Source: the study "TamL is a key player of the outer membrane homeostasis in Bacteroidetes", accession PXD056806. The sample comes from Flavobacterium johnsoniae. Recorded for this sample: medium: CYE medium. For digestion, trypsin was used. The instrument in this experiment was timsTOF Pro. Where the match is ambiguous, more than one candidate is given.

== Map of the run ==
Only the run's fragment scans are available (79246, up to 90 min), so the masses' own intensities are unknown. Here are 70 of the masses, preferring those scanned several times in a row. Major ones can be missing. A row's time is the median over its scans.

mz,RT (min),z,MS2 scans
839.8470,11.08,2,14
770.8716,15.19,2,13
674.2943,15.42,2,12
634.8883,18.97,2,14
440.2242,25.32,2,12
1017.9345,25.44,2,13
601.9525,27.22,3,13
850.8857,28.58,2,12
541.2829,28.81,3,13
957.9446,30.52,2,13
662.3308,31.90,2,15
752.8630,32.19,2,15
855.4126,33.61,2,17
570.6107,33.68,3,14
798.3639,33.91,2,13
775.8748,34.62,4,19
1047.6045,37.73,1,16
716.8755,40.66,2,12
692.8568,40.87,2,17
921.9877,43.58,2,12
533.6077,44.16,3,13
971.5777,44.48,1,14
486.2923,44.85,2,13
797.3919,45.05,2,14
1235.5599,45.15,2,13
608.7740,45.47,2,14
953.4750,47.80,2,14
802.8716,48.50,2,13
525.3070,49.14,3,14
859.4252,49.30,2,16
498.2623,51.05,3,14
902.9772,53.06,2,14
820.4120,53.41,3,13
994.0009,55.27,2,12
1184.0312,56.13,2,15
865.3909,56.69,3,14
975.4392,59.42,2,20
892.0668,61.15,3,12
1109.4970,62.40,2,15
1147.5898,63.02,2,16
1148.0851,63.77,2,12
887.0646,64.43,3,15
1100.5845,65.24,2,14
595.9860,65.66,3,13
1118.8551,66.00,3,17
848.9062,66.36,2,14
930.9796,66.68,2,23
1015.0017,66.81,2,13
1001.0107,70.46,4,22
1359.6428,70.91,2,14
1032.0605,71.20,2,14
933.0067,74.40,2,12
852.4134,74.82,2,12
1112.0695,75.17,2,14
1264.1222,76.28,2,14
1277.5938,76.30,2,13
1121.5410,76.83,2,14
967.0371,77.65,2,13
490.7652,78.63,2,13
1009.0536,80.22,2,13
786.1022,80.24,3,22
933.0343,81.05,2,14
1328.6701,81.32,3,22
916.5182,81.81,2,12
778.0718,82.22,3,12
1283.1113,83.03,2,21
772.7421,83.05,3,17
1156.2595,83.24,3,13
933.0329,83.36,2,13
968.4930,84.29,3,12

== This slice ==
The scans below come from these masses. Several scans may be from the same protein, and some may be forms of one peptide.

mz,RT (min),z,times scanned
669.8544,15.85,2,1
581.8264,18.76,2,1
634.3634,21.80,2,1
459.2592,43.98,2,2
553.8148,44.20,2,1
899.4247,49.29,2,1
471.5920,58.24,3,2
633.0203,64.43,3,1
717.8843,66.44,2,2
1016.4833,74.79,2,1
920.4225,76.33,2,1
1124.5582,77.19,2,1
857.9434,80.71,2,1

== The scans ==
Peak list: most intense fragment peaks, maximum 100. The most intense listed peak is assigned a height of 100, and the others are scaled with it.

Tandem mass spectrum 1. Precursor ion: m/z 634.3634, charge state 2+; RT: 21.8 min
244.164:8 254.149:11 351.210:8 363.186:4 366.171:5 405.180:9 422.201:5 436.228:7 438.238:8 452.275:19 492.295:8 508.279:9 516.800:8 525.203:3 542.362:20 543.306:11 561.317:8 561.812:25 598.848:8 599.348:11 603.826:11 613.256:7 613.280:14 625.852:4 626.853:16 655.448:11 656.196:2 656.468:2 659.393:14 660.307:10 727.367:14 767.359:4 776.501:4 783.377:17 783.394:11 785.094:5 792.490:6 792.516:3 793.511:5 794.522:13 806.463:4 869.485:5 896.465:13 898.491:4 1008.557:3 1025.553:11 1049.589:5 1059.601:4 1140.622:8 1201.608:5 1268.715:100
Sequence: AFEQHIGIKPK
Assignment confidence: confident, 99%
Runners-up: n/a
Fragment assignments:
- 244.164: y2
- 405.180: int FEQ
- 436.228: int QHIG
- 452.275: y8-NH3 2+
- 516.800: y9-NH3 2+
- 542.362: y5
- 561.317: b10 2+
- 598.848: y10 2+
- 599.348: y10 2+ isotope
- 613.280: b5
- 625.852: precursor-NH3 2+
- 655.448: y6
- 783.377: b7
- 792.516: y7
- 896.465: b8

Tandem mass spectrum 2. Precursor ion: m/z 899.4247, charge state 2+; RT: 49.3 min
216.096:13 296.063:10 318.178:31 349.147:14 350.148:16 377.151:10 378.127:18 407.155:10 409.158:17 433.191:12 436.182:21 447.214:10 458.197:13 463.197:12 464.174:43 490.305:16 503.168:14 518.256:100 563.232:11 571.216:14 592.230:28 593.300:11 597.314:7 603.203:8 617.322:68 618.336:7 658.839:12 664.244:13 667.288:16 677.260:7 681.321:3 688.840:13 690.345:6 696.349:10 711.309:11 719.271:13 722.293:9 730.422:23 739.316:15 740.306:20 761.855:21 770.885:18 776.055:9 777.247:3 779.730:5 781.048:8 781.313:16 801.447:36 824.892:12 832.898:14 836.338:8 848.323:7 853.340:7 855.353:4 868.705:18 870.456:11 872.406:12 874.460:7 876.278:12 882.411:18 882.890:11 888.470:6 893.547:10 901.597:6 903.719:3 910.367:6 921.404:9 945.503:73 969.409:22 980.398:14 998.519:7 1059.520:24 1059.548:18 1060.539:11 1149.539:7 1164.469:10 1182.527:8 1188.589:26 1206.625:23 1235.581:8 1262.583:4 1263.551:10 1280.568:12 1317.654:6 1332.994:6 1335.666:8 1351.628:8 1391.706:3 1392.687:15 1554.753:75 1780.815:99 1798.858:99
Sequence: NEYGQFNGSALVAENGK
Assignment confidence: confident, 99%
Runners-up: n/a
Fragment assignments:
- 216.096: a2
- 318.178: y3
- 407.155: b3
- 436.182: a4
- 447.214: y4
- 464.174: b4
- 518.256: y5
- 592.230: b5
- 617.322: y6
- 658.839: y13-H2O 2+
- 696.349: y14 2+
- 711.309: a6
- 730.422: y7
- 739.316: b6
- 801.447: y8
- 853.340: b7
- 870.456: y9-H2O
- 888.470: y9
- 910.367: b8
- 945.503: y10
- 1059.548: y11
- 1188.589: y12-H2O
- 1206.625: y12
- 1262.583: b12-H2O
- 1263.551: b12-NH3
- 1280.568: b12
- 1317.654: y13-NH3
- 1351.628: b13
- 1391.706: y14
- 1554.753: y15

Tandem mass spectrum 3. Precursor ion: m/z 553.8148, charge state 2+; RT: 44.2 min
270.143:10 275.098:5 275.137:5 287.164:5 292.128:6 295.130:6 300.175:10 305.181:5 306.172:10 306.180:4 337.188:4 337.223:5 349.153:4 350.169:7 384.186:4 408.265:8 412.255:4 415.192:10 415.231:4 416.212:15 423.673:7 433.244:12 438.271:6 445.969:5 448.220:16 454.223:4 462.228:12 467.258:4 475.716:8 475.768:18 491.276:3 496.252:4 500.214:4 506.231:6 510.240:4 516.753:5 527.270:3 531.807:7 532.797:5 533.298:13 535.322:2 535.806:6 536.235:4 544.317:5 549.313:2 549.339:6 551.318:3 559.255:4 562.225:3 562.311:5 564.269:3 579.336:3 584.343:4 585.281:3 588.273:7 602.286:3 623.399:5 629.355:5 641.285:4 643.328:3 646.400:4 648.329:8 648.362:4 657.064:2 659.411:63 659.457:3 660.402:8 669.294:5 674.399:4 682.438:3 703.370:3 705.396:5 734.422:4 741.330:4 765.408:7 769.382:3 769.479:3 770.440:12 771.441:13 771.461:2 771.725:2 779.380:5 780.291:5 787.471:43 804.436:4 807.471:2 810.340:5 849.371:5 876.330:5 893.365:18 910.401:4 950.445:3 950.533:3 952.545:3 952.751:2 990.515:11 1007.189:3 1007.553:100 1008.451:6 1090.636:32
Sequence: VGYQLLQTGK
Assignment confidence: confident, 99%
Runners-up: n/a
Fragment assignments:
- 292.128: int YQ
- 305.181: y3
- 349.153: int GYQ
- 415.231: y4-H2O
- 416.212: y4-NH3
- 433.244: y4
- 448.220: b4
- 467.258: y8-NH3 2+
- 475.768: y8 2+
- 659.411: y6
- 674.399: b6
- 770.440: y7-NH3
- 787.471: y7
- 950.533: y8
- 990.515: y9-NH3
- 1007.553: y9

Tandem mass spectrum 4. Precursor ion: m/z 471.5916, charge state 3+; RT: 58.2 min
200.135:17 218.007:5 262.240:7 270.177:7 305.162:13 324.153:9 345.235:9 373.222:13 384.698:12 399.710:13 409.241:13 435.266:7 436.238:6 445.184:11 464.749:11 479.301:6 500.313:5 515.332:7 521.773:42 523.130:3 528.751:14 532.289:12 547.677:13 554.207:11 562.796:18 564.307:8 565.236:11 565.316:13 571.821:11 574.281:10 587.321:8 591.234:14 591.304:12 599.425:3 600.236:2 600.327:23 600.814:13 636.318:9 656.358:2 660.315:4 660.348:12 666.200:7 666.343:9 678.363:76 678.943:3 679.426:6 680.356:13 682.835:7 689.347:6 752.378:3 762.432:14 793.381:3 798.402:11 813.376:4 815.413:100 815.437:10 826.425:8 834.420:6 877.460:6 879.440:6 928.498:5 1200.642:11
Sequence: TLGVNIHNEIFR
Assignment confidence: confident, 99%
Runners-up: n/a
Fragment assignments:
- 305.162: y2-NH3
- 435.266: y3
- 464.749: y7 2+
- 521.773: y8 2+
- 562.796: y9-NH3 2+
- 564.307: y4
- 591.304: y10-NH3 2+
- 656.358: y11 2+
- 660.348: y5-H2O
- 678.363: y5
- 798.402: y6-NH3
- 815.413: y6
- 928.498: y7

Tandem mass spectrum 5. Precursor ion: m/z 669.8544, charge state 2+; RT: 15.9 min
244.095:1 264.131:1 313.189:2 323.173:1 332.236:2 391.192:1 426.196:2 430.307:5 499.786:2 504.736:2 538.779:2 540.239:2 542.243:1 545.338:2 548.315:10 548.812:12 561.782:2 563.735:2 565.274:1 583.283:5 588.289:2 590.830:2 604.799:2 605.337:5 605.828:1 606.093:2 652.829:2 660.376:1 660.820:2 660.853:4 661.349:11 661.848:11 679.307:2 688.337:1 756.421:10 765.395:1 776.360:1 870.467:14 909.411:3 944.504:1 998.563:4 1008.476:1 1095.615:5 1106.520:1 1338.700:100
Sequence: ENPKNPNDVLAK
Assignment confidence: confident, 99%
Runners-up: n/a
Fragment assignments:
- 244.095: b2
- 426.196: int PNDV
- 430.307: y4
- 499.786: y9 2+
- 504.736: b9 2+
- 545.338: y5
- 548.315: y10 2+
- 548.812: y10 2+ isotope
- 565.274: b5-H2O
- 583.283: b5
- 588.289: b11-NH3 2+
- 605.337: y11 2+
- 660.853: precursor-H2O 2+
- 661.349: precursor-NH3 2+
- 661.848: precursor-NH3 2+ isotope
- 756.421: y7
- 776.360: b7-H2O
- 870.467: y8
- 909.411: b8
- 998.563: y9
- 1008.476: b9
- 1095.615: y10
- 1338.700: precursor

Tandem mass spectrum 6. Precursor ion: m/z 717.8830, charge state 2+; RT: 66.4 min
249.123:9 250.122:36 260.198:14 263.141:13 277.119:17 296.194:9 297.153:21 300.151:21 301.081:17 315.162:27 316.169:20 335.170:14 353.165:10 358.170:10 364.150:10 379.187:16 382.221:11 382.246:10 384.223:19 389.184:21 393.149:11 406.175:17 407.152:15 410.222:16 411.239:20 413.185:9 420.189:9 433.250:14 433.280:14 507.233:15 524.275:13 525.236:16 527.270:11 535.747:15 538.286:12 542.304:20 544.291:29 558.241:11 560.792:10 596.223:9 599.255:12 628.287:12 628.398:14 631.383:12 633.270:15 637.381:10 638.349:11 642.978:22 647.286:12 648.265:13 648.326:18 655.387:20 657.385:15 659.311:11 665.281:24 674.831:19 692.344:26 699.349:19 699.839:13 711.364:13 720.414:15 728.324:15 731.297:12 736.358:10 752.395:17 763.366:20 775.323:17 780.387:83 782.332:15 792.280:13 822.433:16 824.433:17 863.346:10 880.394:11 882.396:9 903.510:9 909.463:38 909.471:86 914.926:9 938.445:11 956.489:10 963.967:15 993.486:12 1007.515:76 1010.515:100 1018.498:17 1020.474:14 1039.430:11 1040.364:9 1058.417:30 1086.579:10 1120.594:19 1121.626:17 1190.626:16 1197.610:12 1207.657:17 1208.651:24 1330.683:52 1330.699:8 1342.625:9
Sequence: NLSLNINQDYLK
Assignment confidence: fairly confident, 90%
Runners-up: n/a
Fragment assignments:
- 260.198: y2
- 297.153: b3-H2O
- 315.162: b3
- 524.275: b5-H2O
- 538.286: y4
- 638.349: b6-NH3
- 648.326: y5-H2O
- 655.387: b6
- 752.395: b7-NH3
- 763.366: y6-NH3
- 780.387: y6
- 1007.515: y8
- 1120.594: y9
- 1190.626: y10-NH3
Apparently also in the isolation window: EFFTSADNYVLK (2+, m/z 717.35): b2 277.119, b4 525.236, y7 822.433, y8 909.463, y9 1010.515

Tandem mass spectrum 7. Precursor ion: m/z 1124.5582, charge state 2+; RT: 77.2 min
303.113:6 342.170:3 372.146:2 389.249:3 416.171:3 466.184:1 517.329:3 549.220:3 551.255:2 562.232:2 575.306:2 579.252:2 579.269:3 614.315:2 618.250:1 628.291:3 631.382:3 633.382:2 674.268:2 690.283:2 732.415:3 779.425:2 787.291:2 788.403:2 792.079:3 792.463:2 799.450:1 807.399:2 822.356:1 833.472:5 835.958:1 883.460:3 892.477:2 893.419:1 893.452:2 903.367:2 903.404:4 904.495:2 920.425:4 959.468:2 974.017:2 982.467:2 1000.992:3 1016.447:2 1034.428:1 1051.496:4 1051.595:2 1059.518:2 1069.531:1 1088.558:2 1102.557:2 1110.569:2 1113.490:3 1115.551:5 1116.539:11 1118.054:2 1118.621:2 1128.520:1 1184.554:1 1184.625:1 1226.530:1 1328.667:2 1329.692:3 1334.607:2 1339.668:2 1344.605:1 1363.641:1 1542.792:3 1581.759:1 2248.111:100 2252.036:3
Sequence: MNGYLQNVFNYATTNTGVLK
Assignment confidence: fairly confident, 90%
Runners-up: n/a
Fragment assignments:
- 303.113: b3
- 466.184: b4
- 517.329: y5
- 562.232: b5-NH3
- 579.252: b5
- 631.382: y6
- 690.283: b6-NH3
- 732.415: y7
- 833.472: y8
- 883.460: y16-NH3 2+
- 903.404: b8-NH3
- 904.495: y9
- 920.425: b8
- 1115.551: precursor-H2O 2+
- 1328.667: y12
- 1344.605: b11

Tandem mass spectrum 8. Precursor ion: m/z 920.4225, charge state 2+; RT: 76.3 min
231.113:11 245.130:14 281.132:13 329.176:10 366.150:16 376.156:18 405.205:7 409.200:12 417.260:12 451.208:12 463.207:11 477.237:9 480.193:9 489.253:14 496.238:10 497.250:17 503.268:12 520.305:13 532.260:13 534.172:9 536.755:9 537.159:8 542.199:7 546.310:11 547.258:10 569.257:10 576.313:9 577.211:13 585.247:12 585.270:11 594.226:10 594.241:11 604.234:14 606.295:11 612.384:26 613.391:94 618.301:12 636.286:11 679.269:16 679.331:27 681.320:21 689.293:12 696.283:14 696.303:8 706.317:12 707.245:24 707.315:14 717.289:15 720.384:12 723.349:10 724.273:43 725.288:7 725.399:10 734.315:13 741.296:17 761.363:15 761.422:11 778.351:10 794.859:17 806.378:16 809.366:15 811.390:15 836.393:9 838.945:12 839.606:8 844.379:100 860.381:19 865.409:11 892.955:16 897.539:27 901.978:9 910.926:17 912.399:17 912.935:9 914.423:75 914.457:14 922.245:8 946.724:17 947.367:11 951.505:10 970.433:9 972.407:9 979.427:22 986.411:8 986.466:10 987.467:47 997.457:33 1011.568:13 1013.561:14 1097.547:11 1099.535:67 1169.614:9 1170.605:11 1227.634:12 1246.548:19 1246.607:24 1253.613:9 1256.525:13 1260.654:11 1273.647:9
Sequence: MSFNNFLAAYGQSDFK
Assignment confidence: confident, 99%
Runners-up: n/a
Fragment assignments:
- 366.150: b3
- 480.193: b4
- 496.238: y4
- 577.211: b5-NH3
- 594.241: b5
- 606.295: y5-H2O
- 681.320: y6
- 724.273: b6-NH3
- 741.296: b6
- 811.390: y14 2+
- 844.379: y7
- 979.427: b9-NH3
- 986.466: y9
- 1099.535: y10
- 1246.607: y11

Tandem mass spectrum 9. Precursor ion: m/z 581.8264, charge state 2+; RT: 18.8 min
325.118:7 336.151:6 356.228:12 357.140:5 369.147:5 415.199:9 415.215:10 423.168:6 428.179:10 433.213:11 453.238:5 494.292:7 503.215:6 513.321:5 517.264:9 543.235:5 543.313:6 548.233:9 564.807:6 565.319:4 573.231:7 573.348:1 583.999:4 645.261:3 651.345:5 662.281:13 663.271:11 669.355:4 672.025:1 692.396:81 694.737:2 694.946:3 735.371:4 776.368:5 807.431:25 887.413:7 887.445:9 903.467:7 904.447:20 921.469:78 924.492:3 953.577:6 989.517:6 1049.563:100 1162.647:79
Sequence: LKNDPTYAIK
Assignment confidence: confident, 99%
Runners-up: n/a
Fragment assignments:
- 356.228: b3
- 428.179: int NDPT
- 453.238: b4-H2O
- 494.292: y4
- 651.345: b6-H2O
- 669.355: b6
- 692.396: y6
- 807.431: y7
- 903.467: b8
- 904.447: y8-NH3
- 921.469: y8
- 1049.563: y9
- 1162.647: precursor

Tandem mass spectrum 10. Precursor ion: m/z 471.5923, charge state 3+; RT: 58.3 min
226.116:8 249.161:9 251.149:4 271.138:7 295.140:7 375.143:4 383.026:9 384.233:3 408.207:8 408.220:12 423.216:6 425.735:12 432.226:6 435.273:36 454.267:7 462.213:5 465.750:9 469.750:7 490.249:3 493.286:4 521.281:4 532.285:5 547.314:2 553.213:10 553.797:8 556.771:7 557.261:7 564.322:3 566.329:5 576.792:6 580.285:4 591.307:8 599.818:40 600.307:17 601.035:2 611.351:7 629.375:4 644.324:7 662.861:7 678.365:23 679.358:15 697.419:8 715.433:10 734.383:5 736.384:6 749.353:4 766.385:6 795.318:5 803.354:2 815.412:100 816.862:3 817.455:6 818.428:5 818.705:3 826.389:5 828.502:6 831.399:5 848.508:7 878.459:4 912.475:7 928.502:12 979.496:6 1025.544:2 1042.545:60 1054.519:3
The same precursor as scan 4 and at about the same time. Recurring here: that scan's y3, y5, y6 and y7.
Sequence: TLGVNIHNEIFR
Assignment confidence: confident, 99%
Runners-up: n/a
Fragment assignments:
- 251.149: int IH
- 271.138: int GVN
- 408.207: y6 2+
- 435.273: y3
- 564.322: y4
- 591.307: y10-NH3 2+
- 599.818: y10 2+
- 678.365: y5
- 815.412: y6
- 928.502: y7
- 1042.545: y8

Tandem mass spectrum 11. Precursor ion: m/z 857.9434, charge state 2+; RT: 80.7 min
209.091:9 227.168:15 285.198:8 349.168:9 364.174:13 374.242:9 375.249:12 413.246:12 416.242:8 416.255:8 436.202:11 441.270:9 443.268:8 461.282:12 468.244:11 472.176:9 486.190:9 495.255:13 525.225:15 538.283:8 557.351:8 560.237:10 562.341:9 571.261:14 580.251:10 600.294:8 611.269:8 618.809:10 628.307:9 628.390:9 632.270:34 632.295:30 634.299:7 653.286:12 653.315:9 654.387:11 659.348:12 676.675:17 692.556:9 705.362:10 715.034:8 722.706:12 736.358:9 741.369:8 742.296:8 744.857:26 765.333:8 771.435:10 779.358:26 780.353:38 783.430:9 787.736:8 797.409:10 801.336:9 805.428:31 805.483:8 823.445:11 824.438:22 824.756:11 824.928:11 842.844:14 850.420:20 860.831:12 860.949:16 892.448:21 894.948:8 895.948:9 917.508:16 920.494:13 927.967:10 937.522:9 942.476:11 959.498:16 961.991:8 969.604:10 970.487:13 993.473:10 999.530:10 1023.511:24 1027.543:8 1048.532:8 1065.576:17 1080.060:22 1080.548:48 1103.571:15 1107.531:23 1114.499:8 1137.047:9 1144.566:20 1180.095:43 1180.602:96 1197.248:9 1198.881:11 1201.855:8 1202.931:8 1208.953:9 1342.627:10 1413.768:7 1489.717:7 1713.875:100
Sequence: ILFSFNTIFPDADSK
Assignment confidence: confident, 99%
Runners-up: n/a
Fragment assignments:
- 349.168: y3
- 374.242: b3
- 443.268: b4-H2O
- 461.282: b4
- 618.809: y11-H2O 2+
- 632.295: y6
- 705.362: b6-NH3
- 744.857: y13 2+
- 779.358: y7
- 805.428: b7-H2O
- 823.445: b7
- 892.448: y8
- 993.473: y9
- 1065.576: b9-H2O
- 1107.531: y10
Apparently also in the isolation window: VIAELQEAADLMLAADDKNVTVNK (3+, m/z 857.78): b6 654.387, b7 783.430, y8 917.508, y10 1103.571

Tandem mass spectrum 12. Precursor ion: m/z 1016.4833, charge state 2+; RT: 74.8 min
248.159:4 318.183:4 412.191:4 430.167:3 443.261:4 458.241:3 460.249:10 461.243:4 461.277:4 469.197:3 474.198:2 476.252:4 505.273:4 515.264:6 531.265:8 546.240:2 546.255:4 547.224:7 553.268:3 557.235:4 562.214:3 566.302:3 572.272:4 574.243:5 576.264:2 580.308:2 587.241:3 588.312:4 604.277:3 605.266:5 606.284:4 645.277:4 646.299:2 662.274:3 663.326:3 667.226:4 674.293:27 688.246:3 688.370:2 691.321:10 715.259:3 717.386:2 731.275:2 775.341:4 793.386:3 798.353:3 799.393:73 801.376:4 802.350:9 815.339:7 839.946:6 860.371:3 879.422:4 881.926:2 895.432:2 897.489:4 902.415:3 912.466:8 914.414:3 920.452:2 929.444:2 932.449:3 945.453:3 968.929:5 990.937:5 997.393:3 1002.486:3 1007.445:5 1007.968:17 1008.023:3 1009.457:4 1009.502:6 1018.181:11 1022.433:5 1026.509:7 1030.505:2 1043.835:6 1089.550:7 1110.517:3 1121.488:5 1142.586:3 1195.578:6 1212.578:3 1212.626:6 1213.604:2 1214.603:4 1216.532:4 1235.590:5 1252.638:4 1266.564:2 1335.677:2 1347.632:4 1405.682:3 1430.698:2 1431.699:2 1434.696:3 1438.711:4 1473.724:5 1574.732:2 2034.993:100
Sequence: GFGLANMEWNIPNQPDTK
Assignment confidence: fairly confident, 90%
Runners-up: n/a
Fragment assignments:
- 248.159: y2
- 430.167: int EWN
- 460.249: y4
- 663.326: a7
- 674.293: b7-NH3
- 691.321: b7
- 799.393: y7
- 802.350: b8-H2O
- 912.466: y8
- 1007.968: precursor-NH3 2+
- 1009.502: y9-NH3
- 1026.509: y9
- 1195.578: y10-NH3
- 1212.578: y10
- 1216.532: b11-NH3

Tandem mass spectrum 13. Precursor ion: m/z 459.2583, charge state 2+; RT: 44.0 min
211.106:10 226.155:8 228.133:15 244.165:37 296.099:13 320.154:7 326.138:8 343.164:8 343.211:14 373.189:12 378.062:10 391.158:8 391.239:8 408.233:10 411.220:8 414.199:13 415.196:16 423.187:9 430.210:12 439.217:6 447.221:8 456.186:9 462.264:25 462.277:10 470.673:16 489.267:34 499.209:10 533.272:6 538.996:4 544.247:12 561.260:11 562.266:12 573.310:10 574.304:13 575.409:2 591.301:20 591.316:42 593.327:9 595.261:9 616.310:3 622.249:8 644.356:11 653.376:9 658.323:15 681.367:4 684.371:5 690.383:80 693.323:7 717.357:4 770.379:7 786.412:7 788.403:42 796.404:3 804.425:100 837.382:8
Sequence: INVEAFPK
Assignment confidence: confident, 99%
Runners-up: n/a
Fragment assignments:
- 211.106: b2-NH3
- 226.155: y2-H2O
- 228.133: b2
- 244.165: y2
- 343.164: int NVE
- 391.239: y3
- 414.199: int NVEA
- 439.217: b4-NH3
- 462.277: y4
- 573.310: y5-H2O
- 591.316: y5
- 690.383: y6
- 786.412: y7-H2O
- 804.425: y7

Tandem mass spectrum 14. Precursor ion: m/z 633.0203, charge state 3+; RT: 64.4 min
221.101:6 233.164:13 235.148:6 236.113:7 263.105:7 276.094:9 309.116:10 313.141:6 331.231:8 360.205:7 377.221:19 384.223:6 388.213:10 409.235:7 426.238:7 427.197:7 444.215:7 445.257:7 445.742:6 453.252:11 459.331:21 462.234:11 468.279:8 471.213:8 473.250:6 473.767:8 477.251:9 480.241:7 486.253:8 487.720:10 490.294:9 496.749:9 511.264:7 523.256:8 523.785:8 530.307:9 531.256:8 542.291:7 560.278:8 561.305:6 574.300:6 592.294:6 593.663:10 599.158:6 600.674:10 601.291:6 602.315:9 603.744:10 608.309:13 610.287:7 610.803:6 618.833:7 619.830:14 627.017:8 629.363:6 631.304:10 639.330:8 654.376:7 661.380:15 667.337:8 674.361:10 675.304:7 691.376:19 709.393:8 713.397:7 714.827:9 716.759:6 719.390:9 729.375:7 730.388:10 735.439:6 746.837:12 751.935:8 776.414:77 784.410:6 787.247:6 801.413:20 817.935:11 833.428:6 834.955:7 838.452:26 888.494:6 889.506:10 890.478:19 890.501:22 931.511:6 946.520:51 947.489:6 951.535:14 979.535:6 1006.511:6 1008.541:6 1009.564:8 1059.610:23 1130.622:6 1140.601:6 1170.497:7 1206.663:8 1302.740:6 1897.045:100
Sequence: TKFNSIFIGIDSDKLAK
Assignment confidence: confident, 99%
Runners-up: n/a
Fragment assignments:
- 331.231: y3
- 377.221: b3
- 445.257: y8 2+
- 459.331: y4
- 462.234: int FNSI
- 473.250: b4-H2O
- 473.767: y9 2+
- 530.307: y10 2+
- 560.278: b5-H2O
- 618.833: b11 2+
- 627.017: precursor-H2O 3+
- 661.380: y6
- 674.361: b6-NH3
- 691.376: b6
- 776.414: y7
- 838.452: b7
- 889.506: y8
- 946.520: y9
- 951.535: b8
- 1008.541: b9
- 1059.610: y10
- 1206.663: y11
- 1302.740: y12-NH3
- 1897.045: precursor

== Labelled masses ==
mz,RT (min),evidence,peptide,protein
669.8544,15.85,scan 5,ENPKNPNDVLAK,Uncharacterized protein (A5FHW7)
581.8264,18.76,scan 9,LKNDPTYAIK,"CubicO group peptidase, beta-lactamase class C family (A0A1M5T7T5)"
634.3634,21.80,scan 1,AFEQHIGIKPK,"Transcriptional regulator, AraC family (A5FDG2)"
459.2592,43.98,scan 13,INVEAFPK,"CubicO group peptidase, beta-lactamase class C family (A0A1M5T7T5)"
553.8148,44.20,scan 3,VGYQLLQTGK,"CubicO group peptidase, beta-lactamase class C family (A0A1M5T7T5)"
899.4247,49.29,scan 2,NEYGQFNGSALVAENGK,"CubicO group peptidase, beta-lactamase class C family (A0A1M5T7T5)"
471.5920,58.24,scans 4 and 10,TLGVNIHNEIFR,"Transcriptional regulator, AraC family (A5FDG2)"
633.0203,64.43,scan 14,TKFNSIFIGIDSDKLAK,"Transcriptional regulator, AraC family (A5FDG2)"
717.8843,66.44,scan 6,NLSLNINQDYLK,AsmA family protein (A5FJN3)
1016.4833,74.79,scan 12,GFGLANMEWNIPNQPDTK,"CubicO group peptidase, beta-lactamase class C family (A0A1M5T7T5)"
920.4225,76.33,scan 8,MSFNNFLAAYGQSDFK,AsmA family protein (A5FJN3)
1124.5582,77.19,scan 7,MNGYLQNVFNYATTNTGVLK,AsmA family protein (A5FJN3)
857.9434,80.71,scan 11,ILFSFNTIFPDADSK,"Transcriptional regulator, AraC family (A5FDG2)"

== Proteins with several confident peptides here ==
- Scans 1, 4, 10, 11 and 14: 4 peptides of Transcriptional regulator, AraC family (Fjoh_3739, A5FDG2). These scans cover residues 75-89, 116-144 and 302-312 of its 318 residues.
- Scans 2, 3, 9, 12 and 13: 5 peptides of CubicO group peptidase, beta-lactamase class C family (SAMN05444388_11120, A0A1M5T7T5). These scans cover residues 38-54, 60-77, 394-403, 410-419 and 429-436 of its 487 residues.
- Scans 6, 7 and 8: 3 peptides of AsmA family protein (Fjoh_1548, A5FJN3). These scans cover residues 367-378 and 593-628 of its 919 residues.